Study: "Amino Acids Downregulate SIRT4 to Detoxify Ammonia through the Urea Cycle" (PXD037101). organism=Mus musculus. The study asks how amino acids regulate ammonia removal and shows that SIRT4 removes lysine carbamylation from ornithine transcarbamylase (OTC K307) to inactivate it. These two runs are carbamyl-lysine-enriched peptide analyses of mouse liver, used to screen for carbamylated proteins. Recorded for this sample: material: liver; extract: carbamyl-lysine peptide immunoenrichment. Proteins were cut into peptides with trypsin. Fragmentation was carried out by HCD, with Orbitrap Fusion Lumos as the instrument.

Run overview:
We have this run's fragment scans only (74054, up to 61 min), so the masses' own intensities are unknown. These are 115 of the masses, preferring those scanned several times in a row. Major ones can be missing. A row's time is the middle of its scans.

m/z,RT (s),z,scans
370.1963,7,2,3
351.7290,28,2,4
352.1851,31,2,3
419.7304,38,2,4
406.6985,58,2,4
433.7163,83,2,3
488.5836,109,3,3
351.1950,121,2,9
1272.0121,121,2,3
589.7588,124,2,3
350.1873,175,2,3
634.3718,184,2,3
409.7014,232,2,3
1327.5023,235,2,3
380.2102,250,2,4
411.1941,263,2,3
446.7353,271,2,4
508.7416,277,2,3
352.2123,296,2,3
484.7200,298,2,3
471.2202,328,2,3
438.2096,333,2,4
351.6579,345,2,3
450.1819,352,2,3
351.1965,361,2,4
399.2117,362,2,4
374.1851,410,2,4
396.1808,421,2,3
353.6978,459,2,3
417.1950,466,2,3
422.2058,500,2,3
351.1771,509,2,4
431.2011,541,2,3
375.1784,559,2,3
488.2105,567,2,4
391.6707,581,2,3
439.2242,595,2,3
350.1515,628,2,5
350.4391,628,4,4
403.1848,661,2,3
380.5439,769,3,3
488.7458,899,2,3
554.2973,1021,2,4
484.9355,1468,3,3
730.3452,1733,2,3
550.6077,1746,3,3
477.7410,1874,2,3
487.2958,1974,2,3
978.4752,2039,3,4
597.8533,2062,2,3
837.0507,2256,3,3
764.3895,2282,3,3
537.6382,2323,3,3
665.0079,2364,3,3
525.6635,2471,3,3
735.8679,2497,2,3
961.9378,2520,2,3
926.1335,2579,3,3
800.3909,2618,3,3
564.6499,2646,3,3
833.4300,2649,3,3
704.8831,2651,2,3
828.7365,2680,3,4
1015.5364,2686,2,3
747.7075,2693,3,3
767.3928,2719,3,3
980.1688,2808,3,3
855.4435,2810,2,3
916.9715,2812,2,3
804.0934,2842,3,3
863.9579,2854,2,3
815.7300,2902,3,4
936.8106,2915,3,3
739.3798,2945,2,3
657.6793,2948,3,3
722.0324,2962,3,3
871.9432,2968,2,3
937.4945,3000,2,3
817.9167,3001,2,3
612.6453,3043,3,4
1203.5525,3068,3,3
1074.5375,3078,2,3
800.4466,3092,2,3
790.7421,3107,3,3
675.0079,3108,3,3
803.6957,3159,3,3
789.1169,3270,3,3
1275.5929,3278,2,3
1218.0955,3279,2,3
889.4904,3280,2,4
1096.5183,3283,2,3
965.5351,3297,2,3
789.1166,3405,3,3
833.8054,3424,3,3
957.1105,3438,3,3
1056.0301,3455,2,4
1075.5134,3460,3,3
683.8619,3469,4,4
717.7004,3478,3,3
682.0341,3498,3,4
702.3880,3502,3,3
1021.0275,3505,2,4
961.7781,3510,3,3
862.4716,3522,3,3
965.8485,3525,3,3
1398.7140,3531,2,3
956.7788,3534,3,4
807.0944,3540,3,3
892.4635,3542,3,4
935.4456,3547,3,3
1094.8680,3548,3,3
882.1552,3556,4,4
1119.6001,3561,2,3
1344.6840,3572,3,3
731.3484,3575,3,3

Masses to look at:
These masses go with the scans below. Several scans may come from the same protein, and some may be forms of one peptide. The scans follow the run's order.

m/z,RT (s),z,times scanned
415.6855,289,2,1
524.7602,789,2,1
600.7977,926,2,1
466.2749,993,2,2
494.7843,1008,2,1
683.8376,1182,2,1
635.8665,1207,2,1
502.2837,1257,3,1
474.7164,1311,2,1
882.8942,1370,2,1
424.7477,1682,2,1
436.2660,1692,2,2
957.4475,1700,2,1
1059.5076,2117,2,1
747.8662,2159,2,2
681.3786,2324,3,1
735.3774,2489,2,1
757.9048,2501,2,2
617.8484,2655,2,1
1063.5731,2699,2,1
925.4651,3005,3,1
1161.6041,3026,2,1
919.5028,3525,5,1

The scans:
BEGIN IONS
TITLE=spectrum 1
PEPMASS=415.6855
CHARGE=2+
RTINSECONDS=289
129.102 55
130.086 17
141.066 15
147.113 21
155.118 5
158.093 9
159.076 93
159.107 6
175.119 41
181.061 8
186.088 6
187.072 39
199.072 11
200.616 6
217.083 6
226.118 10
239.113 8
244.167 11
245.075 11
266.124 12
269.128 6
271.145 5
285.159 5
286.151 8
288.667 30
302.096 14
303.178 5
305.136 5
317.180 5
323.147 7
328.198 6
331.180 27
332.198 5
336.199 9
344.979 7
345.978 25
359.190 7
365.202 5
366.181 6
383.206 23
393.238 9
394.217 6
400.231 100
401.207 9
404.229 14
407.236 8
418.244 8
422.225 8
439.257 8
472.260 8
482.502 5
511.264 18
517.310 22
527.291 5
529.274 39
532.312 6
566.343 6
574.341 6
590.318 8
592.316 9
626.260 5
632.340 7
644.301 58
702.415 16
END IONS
Plausible peptides:
1) DADEPQR - 0.95
Assignments:
158.093,y1-NH3+
159.076,a2+
175.119,y1+
187.072,b2+
217.083,int. DE-CO
226.118,int. PQ
245.075,int. DE
286.151,y2-NH3+
302.096,b3+
303.178,y2+
383.206,y3-NH3+
400.231,y3+
511.264,y4-H2O+
529.274,y4+
644.301,y5+

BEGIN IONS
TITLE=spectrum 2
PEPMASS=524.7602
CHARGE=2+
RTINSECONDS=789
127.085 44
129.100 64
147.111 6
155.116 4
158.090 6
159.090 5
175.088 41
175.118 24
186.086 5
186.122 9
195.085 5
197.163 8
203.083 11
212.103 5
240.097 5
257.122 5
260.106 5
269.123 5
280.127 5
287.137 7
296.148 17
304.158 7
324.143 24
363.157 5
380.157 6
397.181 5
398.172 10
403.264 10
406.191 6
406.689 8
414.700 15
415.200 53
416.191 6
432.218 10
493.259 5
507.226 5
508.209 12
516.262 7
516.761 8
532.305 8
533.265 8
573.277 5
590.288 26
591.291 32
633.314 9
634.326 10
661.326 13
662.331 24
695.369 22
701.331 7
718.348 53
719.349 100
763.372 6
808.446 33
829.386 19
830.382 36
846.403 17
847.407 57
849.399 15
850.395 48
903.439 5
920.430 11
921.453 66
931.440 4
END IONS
Plausible peptides:
1) KGAMDELER - 0.75
Assignments:
158.090,y1-NH3+
175.118,y1+
186.122,b2+
287.137,y2-NH3+
304.158,y2+
661.326,y5+
920.430,y8+

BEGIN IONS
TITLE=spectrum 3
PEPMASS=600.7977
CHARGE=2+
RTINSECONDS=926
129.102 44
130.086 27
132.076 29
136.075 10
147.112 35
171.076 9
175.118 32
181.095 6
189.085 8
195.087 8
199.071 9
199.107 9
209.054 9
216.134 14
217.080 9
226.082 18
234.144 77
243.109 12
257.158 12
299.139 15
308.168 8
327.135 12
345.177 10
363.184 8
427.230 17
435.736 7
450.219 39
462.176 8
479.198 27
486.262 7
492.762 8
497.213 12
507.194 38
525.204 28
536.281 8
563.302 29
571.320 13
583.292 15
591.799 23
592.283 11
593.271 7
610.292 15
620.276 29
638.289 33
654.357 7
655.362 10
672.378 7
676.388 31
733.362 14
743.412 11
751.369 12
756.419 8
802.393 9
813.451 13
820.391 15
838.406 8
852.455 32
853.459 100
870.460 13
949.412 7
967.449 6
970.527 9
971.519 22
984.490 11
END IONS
Plausible peptides:
1) ESNGHLISESK - 0.99
Assignments:
129.102,y1-H2O+
130.086,y1-NH3+
147.112,y1+
189.085,a2+
195.087,int. GH
199.071,b2-H2O+
216.134,y2-H2O+
217.080,b2+
234.144,y2+
345.177,y3-H2O+
363.184,y3+
427.230,y8-NH3++
435.736,y8++
450.219,y4+
492.762,y9++
507.194,b5-H2O+
525.204,b5+
536.281,y10++
563.302,y5+
591.799,prec-H2O++
592.283,prec-NH3++
610.292,a6+
620.276,b6-H2O+
638.289,b6+
676.388,y6+
733.362,b7-H2O+
751.369,b7+
813.451,y7+
820.391,b8-H2O+
838.406,b8+
852.455,y8-H2O+
870.460,y8+
967.449,b9+

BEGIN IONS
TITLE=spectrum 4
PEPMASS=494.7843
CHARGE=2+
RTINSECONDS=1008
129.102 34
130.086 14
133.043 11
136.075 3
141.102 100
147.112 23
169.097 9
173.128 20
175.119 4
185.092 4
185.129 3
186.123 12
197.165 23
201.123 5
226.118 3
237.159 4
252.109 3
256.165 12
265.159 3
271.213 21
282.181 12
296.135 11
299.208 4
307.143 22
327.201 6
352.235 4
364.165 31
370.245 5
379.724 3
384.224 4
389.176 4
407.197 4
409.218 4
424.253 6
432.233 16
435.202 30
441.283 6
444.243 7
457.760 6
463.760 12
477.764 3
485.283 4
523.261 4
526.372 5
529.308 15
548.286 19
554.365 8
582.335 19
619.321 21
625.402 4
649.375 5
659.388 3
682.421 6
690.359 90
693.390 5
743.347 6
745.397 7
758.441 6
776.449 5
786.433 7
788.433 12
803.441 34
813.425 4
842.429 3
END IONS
Plausible peptides:
1) K(cam)IAALAGC(cam)K - 0.65
2) (cam)-KIAALAGC(cam)K - 0.25
Too few site-determining ions to place the modification firmly.
Assignments, assuming the first:
129.102,y1-H2O+
130.086,y1-NH3+
133.043,imm. C(cam)
147.112,y1+
185.129,int. IA
256.165,int. IAA
271.213,a2+
282.181,b2-NH3+
299.208,b2+
307.143,y2+
327.201,int. AALA
352.235,b3-H2O+
364.165,y3+
370.245,b3+
424.253,b4-NH3+
435.202,y4+
441.283,b4+
526.372,a5+
548.286,y5+
554.365,b5+
619.321,y6+
625.402,b6+
682.421,b7+
690.359,y7+
803.441,y8+

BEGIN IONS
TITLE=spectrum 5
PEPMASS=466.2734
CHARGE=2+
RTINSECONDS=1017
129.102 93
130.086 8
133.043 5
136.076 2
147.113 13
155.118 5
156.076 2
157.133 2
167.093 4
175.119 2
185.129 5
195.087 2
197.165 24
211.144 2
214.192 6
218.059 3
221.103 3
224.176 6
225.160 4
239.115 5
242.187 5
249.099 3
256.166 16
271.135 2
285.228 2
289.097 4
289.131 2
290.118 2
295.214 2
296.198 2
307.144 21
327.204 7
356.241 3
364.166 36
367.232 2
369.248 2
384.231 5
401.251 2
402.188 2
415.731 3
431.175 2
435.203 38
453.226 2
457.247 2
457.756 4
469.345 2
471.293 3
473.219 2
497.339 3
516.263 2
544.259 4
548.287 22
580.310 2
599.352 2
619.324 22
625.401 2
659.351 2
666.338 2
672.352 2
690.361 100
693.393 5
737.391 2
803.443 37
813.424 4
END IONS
Plausible peptides:
1) KIAALAGC(cam)K - 0.99
Assignments:
129.102,y1-H2O+
130.086,y1-NH3+
133.043,imm. C(cam)
147.113,y1+
157.133,int. IA-CO
185.129,int. IA
214.192,a2+
218.059,int. GC(cam)
224.176,b2-H2O+
225.160,b2-NH3+
242.187,b2+
256.166,int. IAA
285.228,a3+
289.097,int. AGC(cam)
289.131,y2-H2O+
290.118,y2-NH3+
295.214,b3-H2O+
296.198,b3-NH3+
307.144,y2+
327.204,int. AALA
364.166,y3+
367.232,b4-NH3+
369.248,int. IAAL
435.203,y4+
457.756,prec-NH3++
497.339,b5+
548.287,y5+
619.324,y6+
625.401,b7+
690.361,y7+
803.443,y8+

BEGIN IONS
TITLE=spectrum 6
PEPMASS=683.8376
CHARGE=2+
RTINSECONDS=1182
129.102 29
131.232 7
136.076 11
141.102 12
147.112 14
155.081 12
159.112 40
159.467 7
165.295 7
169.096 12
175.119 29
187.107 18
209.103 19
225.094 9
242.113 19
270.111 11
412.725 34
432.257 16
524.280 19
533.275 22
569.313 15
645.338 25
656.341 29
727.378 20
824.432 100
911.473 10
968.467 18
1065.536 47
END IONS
Plausible peptides:
1) SVDPGSPASHSGLR - 0.99
Assignments:
155.081,int. PG
159.112,a2+
169.096,b2-H2O+
175.119,y1+
187.107,b2+
242.113,int. PGS
412.725,y8++
432.257,y4+
524.280,y11-H2O++
533.275,y11++
569.313,y5+
656.341,y6+
727.378,y7+
824.432,y8+
911.473,y9+
1065.536,y11+

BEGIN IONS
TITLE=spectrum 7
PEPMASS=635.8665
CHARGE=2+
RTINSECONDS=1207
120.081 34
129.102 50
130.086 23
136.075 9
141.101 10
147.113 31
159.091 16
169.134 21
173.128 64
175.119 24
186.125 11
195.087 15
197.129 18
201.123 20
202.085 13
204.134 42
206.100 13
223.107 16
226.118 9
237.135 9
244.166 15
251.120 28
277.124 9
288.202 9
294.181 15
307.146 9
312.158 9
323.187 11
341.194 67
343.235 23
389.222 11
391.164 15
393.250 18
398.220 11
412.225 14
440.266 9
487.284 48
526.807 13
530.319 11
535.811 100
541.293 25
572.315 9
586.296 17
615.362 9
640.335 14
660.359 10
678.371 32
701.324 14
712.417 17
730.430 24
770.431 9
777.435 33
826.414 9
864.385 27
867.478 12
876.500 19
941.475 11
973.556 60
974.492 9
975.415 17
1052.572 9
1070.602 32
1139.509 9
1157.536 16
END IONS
Plausible peptides:
1) SLPPVVHTVHGK - 0.99
Assignments:
129.102,y1-H2O+
130.086,y1-NH3+
147.113,y1+
169.134,int. PV-CO
173.128,a2+
186.125,y2-H2O+
195.087,int. HG
197.129,int. PV
201.123,b2+
204.134,y2+
237.135,int. VH
294.181,int. PPV
341.194,y3+
389.222,y7++
393.250,int. PPVV
440.266,y4+
487.284,y9++
526.807,y10-H2O++
535.811,y10++
660.359,y6-H2O+
678.371,y6+
712.417,b7-H2O+
730.430,b7+
777.435,y7+
876.500,y8+
973.556,y9+
1070.602,y10+

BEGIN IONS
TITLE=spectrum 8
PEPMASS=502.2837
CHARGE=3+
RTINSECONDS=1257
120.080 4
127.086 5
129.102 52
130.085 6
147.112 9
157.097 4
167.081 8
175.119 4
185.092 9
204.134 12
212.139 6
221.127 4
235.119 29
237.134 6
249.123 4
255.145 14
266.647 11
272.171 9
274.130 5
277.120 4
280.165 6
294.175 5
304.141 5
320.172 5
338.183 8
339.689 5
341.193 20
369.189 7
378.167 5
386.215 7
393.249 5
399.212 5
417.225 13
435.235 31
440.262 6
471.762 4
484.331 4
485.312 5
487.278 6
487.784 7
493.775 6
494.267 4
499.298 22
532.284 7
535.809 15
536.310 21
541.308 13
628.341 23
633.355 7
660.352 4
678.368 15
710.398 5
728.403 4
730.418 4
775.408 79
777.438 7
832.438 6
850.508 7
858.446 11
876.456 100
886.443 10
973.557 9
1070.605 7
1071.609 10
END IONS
Compared with scan 7, this peptide measures about 234.11 Da heavier. Recurring here: that scan's y3+, y4+, y6+, y7+, y9+, y9++, y10+ and y10++. Shifted by that mass: scan 7's b2+ to 435.235 (b4+ here).
Plausible peptides:
1) HPSLPPVVHTVHGK - 0.99
Assignments:
129.102,y1-H2O+
130.085,y1-NH3+
147.112,y1+
204.134,y2+
235.119,b2+
266.647,b5++
304.141,b3-H2O+
320.172,int. VHT-H2O
338.183,int. VHT
339.689,y6++
341.193,y3+
393.249,int. PPVV
417.225,b4-H2O+
435.235,b4+
440.262,y4+
487.278,y9++
487.784,y9++ isotope
532.284,b5+
535.809,y10++
541.308,y5+
660.352,y6-H2O+
678.368,y6+
710.398,b7-H2O+
728.403,b7+
777.438,y7+
973.557,y9+
1070.605,y10+

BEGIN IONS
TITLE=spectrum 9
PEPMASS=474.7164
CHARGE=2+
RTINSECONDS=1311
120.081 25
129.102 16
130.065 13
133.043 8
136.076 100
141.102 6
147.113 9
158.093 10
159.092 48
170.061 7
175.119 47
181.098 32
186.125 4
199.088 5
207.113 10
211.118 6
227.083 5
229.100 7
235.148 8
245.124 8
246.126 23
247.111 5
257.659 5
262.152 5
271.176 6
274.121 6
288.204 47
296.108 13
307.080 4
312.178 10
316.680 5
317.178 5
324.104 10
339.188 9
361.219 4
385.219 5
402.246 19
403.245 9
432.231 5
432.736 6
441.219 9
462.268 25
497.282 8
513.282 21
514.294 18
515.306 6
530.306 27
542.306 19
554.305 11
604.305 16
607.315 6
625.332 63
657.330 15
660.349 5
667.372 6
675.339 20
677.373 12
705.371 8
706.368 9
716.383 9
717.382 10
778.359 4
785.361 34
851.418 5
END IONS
Plausible peptides:
1) YC(cam)YTVSR - 0.99
Assignments:
133.043,imm. C(cam)
136.076,imm. Y
158.093,y1-NH3+
175.119,y1+
245.124,y2-NH3+
262.152,y2+
296.108,a2+
324.104,b2+
361.219,y3+
462.268,y4+
607.315,y5-H2O+
625.332,y5+
785.361,y6+

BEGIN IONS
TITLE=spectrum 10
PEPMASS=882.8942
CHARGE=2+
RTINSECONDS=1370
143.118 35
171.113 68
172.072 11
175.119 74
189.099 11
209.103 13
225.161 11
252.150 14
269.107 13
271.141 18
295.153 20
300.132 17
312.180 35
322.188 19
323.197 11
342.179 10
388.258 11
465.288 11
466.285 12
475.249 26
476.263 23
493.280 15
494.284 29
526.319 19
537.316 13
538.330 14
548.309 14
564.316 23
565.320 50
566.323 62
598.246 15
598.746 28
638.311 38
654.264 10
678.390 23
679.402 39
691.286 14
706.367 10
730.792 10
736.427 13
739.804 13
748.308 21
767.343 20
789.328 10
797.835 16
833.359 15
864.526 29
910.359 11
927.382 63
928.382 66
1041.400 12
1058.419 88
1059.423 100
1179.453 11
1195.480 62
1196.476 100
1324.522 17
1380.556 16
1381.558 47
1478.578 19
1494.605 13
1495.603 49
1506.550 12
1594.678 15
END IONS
Plausible peptides:
1) VAVNGQ(deam)HMC(cam)EYYHR - 0.80
2) VAVN(deam)GQHMC(cam)EYYHR - 0.05
Assignments, assuming the first:
143.118,a2+
171.113,b2+
172.072,int. NG
175.119,y1+
269.107,int. HM
271.141,int. VNG
295.153,y2-NH3+
312.180,y2+
342.179,int. AVNG
475.249,y3+
598.246,y8++
638.311,y4+
654.264,y9-NH3++
691.286,y10++
748.308,y11++
767.343,y5+
789.328,y12-NH3++
797.835,y12++
833.359,y13++
910.359,y6-NH3+
927.382,y6+
928.382,y6+ isotope
1041.400,y7-NH3+
1058.419,y7+
1059.423,y7+ isotope
1195.480,y8+
1324.522,y9+
1381.558,y10+
1478.578,y11-NH3+
1495.603,y11+
1594.678,y12+

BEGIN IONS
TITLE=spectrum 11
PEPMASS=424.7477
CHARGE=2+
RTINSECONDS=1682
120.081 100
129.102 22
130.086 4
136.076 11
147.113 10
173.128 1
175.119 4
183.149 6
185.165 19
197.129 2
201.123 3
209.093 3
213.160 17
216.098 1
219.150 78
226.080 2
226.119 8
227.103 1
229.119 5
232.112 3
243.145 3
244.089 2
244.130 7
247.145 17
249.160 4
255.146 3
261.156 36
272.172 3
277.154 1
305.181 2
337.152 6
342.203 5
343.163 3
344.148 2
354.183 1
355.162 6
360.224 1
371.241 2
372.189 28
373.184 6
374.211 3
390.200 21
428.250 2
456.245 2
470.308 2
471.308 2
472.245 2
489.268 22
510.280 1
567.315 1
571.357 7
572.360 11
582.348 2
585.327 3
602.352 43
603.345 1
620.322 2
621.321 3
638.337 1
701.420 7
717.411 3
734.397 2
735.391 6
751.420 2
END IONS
Plausible peptides:
1) FVLVENK - 0.99
Assignments:
120.081,imm. F
129.102,y1-H2O+
130.086,y1-NH3+
147.113,y1+
185.165,int. VL-CO
201.123,int. VE-CO
213.160,int. VL
219.150,a2+
229.119,int. VE
243.145,y2-H2O+
244.130,y2-NH3+
247.145,b2+
261.156,y2+
342.203,int. LVE
343.163,int. VEN
372.189,y3-H2O+
390.200,y3+
456.245,int. LVEN
472.245,y4-NH3+
489.268,y4+
585.327,y5-NH3+
602.352,y5+
701.420,y6+

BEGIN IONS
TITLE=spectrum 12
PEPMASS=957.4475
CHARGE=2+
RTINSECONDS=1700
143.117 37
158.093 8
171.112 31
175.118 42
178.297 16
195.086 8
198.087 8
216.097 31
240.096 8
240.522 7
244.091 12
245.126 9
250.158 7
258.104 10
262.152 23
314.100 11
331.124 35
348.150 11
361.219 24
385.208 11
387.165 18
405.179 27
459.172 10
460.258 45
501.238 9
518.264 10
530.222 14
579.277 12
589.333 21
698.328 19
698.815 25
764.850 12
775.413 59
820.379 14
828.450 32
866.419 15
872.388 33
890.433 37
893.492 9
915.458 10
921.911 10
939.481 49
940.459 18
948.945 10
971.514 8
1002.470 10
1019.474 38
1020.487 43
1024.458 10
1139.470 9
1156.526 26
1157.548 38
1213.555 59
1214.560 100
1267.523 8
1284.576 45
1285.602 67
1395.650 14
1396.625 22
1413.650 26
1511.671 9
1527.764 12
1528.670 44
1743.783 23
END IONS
Plausible peptides:
1) AVSQDQ(deam)AGHEDWEVVSR - 0.85
Assignments:
143.117,a2+
158.093,y1-NH3+
171.112,b2+
175.118,y1+
195.086,int. GH
198.087,int. SQ-H2O
216.097,int. SQ
244.091,int. QD
245.126,y2-NH3+
262.152,y2+
331.124,int. SQD
361.219,y3+
501.238,b5+
530.222,int. DWEV
589.333,y5+
698.328,y12-H2O++
698.815,y12-NH3++
764.850,y13++
775.413,y6+
872.388,y15++
890.433,y7+
921.911,y16++
1002.470,y8-NH3+
1019.474,y8+
1020.487,y8+ isotope
1139.470,b11+
1156.526,y9+
1213.555,y10+
1284.576,y11+
1395.650,y12-H2O+
1396.625,y12-NH3+
1413.650,y12+
1528.670,y13+
1743.783,y15+

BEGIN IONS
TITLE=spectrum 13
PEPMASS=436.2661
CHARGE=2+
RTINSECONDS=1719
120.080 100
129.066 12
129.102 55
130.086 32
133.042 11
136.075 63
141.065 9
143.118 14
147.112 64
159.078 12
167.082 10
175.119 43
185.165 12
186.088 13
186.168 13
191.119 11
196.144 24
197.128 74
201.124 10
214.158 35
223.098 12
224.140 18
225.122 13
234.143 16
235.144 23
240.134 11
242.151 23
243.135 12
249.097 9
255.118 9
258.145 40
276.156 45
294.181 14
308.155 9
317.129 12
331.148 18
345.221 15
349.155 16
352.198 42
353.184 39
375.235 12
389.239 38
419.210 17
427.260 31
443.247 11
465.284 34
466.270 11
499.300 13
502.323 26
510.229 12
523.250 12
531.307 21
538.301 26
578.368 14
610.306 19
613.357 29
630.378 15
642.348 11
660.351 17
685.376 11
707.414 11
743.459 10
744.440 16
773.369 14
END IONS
Plausible peptides:
1) QLQILEK - 0.99
Assignments:
129.102,y1-H2O+
130.086,y1-NH3+
147.112,y1+
214.158,a2+
224.140,b2-H2O+
225.122,b2-NH3+
242.151,b2+
258.145,y2-H2O+
276.156,y2+
352.198,b3-H2O+
353.184,b3-NH3+
389.239,y3+
427.260,prec-H2O++
465.284,b4-H2O+
466.270,b4-NH3+
502.323,y4+
578.368,b5-H2O+
613.357,y5-NH3+
630.378,y5+
707.414,b6-H2O+
743.459,y6+

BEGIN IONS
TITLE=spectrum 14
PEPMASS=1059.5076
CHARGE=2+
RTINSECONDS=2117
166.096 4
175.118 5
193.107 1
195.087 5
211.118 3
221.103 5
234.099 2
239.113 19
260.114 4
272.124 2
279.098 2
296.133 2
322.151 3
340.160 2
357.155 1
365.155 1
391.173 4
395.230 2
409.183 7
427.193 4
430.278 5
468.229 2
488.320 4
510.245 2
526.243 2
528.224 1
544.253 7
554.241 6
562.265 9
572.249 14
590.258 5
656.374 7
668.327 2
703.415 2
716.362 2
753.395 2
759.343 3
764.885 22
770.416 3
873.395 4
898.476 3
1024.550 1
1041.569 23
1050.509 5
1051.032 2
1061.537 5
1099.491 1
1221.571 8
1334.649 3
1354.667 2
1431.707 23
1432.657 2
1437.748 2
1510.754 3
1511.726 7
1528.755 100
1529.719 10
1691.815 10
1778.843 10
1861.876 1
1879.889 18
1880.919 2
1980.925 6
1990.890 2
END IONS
Plausible peptides:
1) HTTSYPPLC(cam)YQNPEAALR - 0.99
Assignments:
175.118,y1+
211.118,a2+
221.103,b2-H2O+
239.113,b2+
272.124,int. EAA
322.151,b3-H2O+
340.160,b3+
409.183,b4-H2O+
427.193,b4+
430.278,y4+
468.229,int. PPLC(cam)
562.265,a5+
572.249,b5-H2O+
590.258,b5+
656.374,y6+
716.362,y12++
753.395,y7-NH3+
764.885,y13++
770.416,y7+
898.476,y8+
1050.509,prec-H2O++
1061.537,y9+
1221.571,y10+
1334.649,y11+
1431.707,y12+
1510.754,y13-H2O+
1511.726,y13-NH3+
1528.755,y13+
1691.815,y14+
1778.843,y15+
1861.876,y16-H2O+
1879.889,y16+
1980.925,y17+

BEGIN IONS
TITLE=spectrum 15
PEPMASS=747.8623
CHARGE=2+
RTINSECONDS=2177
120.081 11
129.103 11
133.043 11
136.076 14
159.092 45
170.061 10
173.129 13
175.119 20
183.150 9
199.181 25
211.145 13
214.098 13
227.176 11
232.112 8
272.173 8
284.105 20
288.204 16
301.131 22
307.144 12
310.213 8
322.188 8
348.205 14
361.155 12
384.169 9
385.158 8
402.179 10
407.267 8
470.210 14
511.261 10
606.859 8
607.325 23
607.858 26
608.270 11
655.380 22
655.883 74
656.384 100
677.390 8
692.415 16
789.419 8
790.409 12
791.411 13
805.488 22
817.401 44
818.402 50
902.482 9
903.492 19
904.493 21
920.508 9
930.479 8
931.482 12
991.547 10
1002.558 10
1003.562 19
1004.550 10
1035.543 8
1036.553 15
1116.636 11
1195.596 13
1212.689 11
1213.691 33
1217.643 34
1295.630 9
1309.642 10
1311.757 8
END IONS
Plausible peptides:
1) WNTYIPLHYC(cam)K - 0.99
Assignments:
129.103,y1-H2O+
133.043,imm. C(cam)
136.076,imm. Y
159.092,imm. W
284.105,b2-NH3+
301.131,b2+
307.144,y2+
384.169,b3-H2O+
385.158,b3-NH3+
402.179,b3+
470.210,y3+
817.401,y6+
930.479,y7+

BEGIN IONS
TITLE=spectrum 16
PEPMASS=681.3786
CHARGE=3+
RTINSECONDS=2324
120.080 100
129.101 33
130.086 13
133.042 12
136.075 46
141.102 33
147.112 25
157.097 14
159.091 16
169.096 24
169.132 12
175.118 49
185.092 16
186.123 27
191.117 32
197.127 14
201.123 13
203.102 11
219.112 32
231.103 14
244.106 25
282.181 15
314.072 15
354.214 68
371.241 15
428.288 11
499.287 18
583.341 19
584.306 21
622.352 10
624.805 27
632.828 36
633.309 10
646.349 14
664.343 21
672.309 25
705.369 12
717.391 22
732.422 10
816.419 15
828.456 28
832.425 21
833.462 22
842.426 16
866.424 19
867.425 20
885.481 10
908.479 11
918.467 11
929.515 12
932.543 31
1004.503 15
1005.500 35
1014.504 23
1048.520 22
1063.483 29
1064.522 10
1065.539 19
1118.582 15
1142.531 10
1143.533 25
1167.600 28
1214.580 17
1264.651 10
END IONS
Plausible peptides: not identified

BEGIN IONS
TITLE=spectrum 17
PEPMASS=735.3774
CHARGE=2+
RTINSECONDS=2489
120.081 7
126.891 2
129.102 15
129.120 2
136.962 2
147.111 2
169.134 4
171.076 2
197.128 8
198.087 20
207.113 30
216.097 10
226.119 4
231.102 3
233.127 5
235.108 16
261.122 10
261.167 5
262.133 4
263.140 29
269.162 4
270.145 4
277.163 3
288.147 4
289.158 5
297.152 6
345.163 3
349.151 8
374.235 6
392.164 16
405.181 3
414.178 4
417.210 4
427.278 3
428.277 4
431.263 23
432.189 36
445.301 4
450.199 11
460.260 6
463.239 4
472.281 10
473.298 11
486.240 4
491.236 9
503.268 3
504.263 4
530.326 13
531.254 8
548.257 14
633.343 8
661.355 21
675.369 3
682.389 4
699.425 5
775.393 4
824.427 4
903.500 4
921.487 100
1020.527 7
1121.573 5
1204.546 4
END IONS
Plausible peptides:
1) SFNTVPYMVGINK - 0.99
Assignments:
120.081,imm. F
129.102,y1-H2O+
147.111,y1+
169.134,int. VP-CO
197.128,int. VP
198.087,int. NT-H2O
207.113,a2+
216.097,int. NT
233.127,int. PY-CO
235.108,b2+
261.122,int. PY
349.151,b3+
374.235,y3+
392.164,int. PYM
431.263,y4+
432.189,b4-H2O+
450.199,b4+
491.236,int. VPYM
530.326,y5+
531.254,b5-H2O+
548.257,int. PYMVG
824.427,y7+
921.487,y8+

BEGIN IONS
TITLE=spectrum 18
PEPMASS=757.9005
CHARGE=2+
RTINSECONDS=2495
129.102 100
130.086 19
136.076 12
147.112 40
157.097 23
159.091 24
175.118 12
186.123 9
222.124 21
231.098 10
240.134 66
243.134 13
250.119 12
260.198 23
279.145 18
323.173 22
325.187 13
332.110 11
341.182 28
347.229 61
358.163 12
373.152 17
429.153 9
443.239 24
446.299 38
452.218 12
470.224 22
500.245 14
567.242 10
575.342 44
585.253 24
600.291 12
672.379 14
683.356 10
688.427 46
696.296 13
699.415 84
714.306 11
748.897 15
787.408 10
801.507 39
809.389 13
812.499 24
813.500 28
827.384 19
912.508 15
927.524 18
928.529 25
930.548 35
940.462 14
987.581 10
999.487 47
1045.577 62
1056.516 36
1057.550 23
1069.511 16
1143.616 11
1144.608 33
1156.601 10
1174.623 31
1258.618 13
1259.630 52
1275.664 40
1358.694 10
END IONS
Plausible peptides:
1) (pyro)-QKTEDELLEVSLK - 0.99
Assignments:
129.102,y1-H2O+
130.086,y1-NH3+
147.112,y1+
222.124,b2-H2O+
231.098,int. TE
240.134,b2+
243.134,int. EL
260.198,y2+
323.173,b3-H2O+
341.182,b3+
347.229,y3+
358.163,int. DEL
446.299,y4+
452.218,b4-H2O+
470.224,b4+
567.242,b5-H2O+
575.342,y5+
585.253,b5+
688.427,y6+
696.296,b6-H2O+
714.306,b6+
748.897,prec-H2O++
801.507,y7+
827.384,b7+
930.548,y8+
940.462,b8+
1045.577,y9+
1069.511,b9+
1156.601,y10-H2O+
1174.623,y10+
1275.664,y11+

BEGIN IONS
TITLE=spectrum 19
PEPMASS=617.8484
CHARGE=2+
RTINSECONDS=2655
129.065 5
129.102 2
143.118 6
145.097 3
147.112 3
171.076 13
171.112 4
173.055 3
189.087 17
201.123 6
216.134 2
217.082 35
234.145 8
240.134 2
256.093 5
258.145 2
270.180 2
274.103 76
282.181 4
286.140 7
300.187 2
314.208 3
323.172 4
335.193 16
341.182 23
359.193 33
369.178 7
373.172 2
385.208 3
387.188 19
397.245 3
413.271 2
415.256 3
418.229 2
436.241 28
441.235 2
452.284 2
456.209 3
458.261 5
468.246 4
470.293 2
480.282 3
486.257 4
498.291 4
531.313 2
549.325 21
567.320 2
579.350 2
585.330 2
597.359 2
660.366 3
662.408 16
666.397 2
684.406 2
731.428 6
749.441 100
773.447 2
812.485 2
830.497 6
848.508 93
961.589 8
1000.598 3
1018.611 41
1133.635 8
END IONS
Plausible peptides:
1) TDGLVSLLTTSK - 0.99
Assignments:
129.102,y1-H2O+
143.118,int. GL-CO
147.112,y1+
171.112,int. GL
173.055,int. DG
189.087,a2+
201.123,int. SL
216.134,y2-H2O+
217.082,b2+
234.145,y2+
256.093,b3-H2O+
270.180,int. GLV
274.103,b3+
286.140,int. DGL
314.208,int. SLL
335.193,y3+
359.193,a4+
369.178,b4-H2O+
385.208,int. DGLV
387.188,b4+
415.256,int. SLLT
418.229,y4-H2O+
436.241,y4+
458.261,a5+
468.246,b5-H2O+
486.257,b5+
531.313,y5-H2O+
549.325,y5+
567.320,y11++
662.408,y6+
731.428,y7-H2O+
749.441,y7+
830.497,y8-H2O+
848.508,y8+
961.589,y9+
1000.598,y10-H2O+
1018.611,y10+
1133.635,y11+

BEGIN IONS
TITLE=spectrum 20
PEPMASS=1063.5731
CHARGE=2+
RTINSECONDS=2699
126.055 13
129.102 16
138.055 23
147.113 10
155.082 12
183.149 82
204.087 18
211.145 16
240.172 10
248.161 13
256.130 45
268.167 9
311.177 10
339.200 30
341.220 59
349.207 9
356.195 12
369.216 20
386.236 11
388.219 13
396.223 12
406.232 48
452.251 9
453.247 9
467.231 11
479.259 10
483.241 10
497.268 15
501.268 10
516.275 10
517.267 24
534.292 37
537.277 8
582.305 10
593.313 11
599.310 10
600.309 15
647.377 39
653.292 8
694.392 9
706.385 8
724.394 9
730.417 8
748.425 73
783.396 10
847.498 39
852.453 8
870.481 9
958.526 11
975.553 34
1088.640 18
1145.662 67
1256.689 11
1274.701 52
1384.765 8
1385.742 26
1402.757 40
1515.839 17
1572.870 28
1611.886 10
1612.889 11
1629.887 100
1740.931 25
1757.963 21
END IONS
Plausible peptides:
1) TGPIQGGLQEGLQVTLQGTTK - 0.99
Assignments:
129.102,y1-H2O+
147.113,y1+
155.082,int. GP
183.149,int. PI-CO
211.145,int. PI
248.161,y2+
256.130,b3+
268.167,int. GPI
341.220,a4+
349.207,y3+
356.195,int. IQGG
369.216,b4+
388.219,y4-H2O+
396.223,int. GPIQ
406.232,y4+
453.247,int. PIQGG
479.259,b5-H2O+
497.268,b5+
516.275,y5-H2O+
517.267,y5-NH3+
534.292,y5+
537.277,b6-NH3+
593.313,b7-H2O+
647.377,y6+
706.385,b8-H2O+
724.394,b8+
730.417,y7-H2O+
748.425,y7+
847.498,y8+
852.453,b9+
870.481,y17-H2O++
958.526,y9-NH3+
975.553,y9+
1088.640,y10+
1145.662,y11+
1256.689,y12-H2O+
1274.701,y12+
1384.765,y13-H2O+
1385.742,y13-NH3+
1402.757,y13+
1515.839,y14+
1572.870,y15+
1611.886,y16-H2O+
1612.889,y16-NH3+
1629.887,y16+
1740.931,y17-NH3+
1757.963,y17+

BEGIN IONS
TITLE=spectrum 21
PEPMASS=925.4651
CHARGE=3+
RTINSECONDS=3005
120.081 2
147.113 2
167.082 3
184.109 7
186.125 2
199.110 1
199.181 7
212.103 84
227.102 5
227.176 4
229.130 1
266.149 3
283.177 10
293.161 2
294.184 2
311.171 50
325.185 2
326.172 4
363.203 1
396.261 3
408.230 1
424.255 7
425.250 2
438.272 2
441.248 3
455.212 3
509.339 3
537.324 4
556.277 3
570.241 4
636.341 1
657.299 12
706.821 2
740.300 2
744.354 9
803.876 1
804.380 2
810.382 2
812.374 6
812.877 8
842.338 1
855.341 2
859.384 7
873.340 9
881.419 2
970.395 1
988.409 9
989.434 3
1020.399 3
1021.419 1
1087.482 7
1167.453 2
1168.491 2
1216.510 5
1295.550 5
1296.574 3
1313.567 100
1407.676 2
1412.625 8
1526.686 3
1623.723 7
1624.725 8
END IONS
Plausible peptides:
1) AVMKTSVLLSWEIPENYNSAM(ox)PFK selected as M+3 - 0.50
2) AVMKTSVLLSWEIPENYNSAMP(ox)FK selected as M+3 - 0.10
Too few site-determining ions to place the modification firmly.
Assignments, assuming the first:
120.081,imm. F
147.113,y1+
266.149,b5++
294.184,y2+
657.299,y11++
810.382,y7+
1087.482,y9+
1216.510,y10+
1295.550,y11-H2O+
1296.574,y11-NH3+
1313.567,y11+

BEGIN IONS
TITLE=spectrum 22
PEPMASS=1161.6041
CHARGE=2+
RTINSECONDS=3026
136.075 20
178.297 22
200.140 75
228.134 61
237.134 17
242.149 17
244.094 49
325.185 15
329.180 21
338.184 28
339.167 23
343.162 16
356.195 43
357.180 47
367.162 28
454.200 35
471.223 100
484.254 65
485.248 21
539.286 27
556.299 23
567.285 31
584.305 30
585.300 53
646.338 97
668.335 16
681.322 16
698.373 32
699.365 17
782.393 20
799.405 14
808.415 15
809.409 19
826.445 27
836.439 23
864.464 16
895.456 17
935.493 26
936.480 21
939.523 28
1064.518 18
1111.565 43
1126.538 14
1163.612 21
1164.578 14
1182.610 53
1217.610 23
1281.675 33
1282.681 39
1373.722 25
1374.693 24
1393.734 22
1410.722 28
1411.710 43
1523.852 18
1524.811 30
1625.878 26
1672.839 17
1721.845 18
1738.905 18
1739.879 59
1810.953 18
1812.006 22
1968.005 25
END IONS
Plausible peptides:
1) NLQDINTLEVAGDIQLTHVQT - 0.99
Assignments:
200.140,a2+
228.134,b2+
237.134,int. HV
242.149,int. LQ
244.094,int. QD
329.180,y3-H2O+
338.184,b3-H2O+
339.167,b3-NH3+
343.162,int. DIN
356.195,b3+
357.180,int. LQD
454.200,b4-NH3+
471.223,b4+
484.254,y4+
556.299,y10++
567.285,b5-NH3+
584.305,b5+
585.300,y5+
681.322,b6-NH3+
698.373,y6+
799.405,b7+
808.415,y7-H2O+
809.409,y7-NH3+
826.445,y7+
895.456,b8-NH3+
939.523,y8+
1111.565,y10+
1164.578,y11-H2O+
1182.610,y11+
1281.675,y12+
1282.681,y12+ isotope
1410.722,y13+
1721.845,y16-NH3+
1738.905,y16+

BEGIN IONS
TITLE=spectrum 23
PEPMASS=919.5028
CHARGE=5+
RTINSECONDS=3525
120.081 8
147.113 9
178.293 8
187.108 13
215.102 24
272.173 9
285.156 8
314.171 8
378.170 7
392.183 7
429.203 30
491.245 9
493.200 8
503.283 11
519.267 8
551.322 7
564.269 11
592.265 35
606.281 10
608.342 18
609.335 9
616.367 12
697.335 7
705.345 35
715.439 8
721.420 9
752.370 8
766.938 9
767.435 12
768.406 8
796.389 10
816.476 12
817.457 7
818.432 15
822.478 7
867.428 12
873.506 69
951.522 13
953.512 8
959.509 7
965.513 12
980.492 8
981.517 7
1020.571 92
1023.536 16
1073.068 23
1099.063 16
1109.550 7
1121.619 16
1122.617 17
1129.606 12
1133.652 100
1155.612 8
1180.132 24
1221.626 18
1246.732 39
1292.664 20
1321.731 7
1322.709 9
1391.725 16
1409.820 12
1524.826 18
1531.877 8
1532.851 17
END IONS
Plausible peptides: unassigned

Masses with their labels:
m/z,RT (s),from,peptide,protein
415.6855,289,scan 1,DADEPQR,Galk1
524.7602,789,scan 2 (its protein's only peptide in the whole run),KGAMDELER (uncertain),"Smad9, if the peptide is right (rests on one peptide)"
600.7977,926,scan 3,ESNGHLISESK,Stbd1
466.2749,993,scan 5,KIAALAGC(cam)K,Ces1
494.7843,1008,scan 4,K(cam)IAALAGC(cam)K (site uncertain),Ces1
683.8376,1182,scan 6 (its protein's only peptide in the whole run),SVDPGSPASHSGLR,Nherf2 (rests on one peptide)
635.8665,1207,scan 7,SLPPVVHTVHGK,Ces1
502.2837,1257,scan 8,HPSLPPVVHTVHGK,Ces1
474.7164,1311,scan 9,YC(cam)YTVSR,Rmdn2
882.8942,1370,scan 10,VAVNGQ(deam)HMC(cam)EYYHR (uncertain),Lgals9
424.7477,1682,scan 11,FVLVENK,Stbd1
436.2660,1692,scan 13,QLQILEK,Rmdn2
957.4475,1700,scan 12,AVSQDQ(deam)AGHEDWEVVSR,Stbd1
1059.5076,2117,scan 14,HTTSYPPLC(cam)YQNPEAALR,Ces1
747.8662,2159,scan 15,WNTYIPLHYC(cam)K,Stbd1
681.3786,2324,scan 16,unlabelled,-
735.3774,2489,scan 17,SFNTVPYMVGINK,Ces1
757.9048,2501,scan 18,(pyro)-QKTEDELLEVSLK,Ces1
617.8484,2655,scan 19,TDGLVSLLTTSK,Galk1
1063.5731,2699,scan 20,TGPIQGGLQEGLQVTLQGTTK,Lgals9
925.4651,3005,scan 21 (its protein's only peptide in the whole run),AVMKTSVLLSWEIPENYNSAM(ox)PFK selected as M+3 (uncertain),"Ptprd, if the peptide is right (rests on one peptide)"
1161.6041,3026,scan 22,NLQDINTLEVAGDIQLTHVQT,Lgals9
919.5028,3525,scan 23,unlabelled,-

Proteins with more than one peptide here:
- Scans 1 and 19: 2 peptides of Galactokinase (Galk1, Q9R0N0). These scans cover residues 69-87 of its 392 residues.
- Scans 3, 11, 12 and 15: 4 peptides of Starch-binding domain-containing protein 1 (Stbd1, Q8C7E7). These scans cover residues 81-91, 177-193, 273-283 and 303-309 of its 338 residues.
- Scans 4, 5, 7, 8, 14, 17 and 18: 6 peptides of Liver carboxylesterase 1 (Ces1, Q8VCC2). These scans cover residues 19-32, 79-96, 266-274, 287-299 and 339-351 of its 565 residues.
- Scans 9 and 13: 2 peptides of Regulator of microtubule dynamics protein 2 (Rmdn2, Q8BSE0). These scans cover residues 72-78 and 312-318 of its 410 residues.
- Scans 10, 20 and 22: 3 peptides of Galectin-9 (Lgals9, O08573). These scans cover residues 18-38, 317-330 and 333-353 of its 353 residues.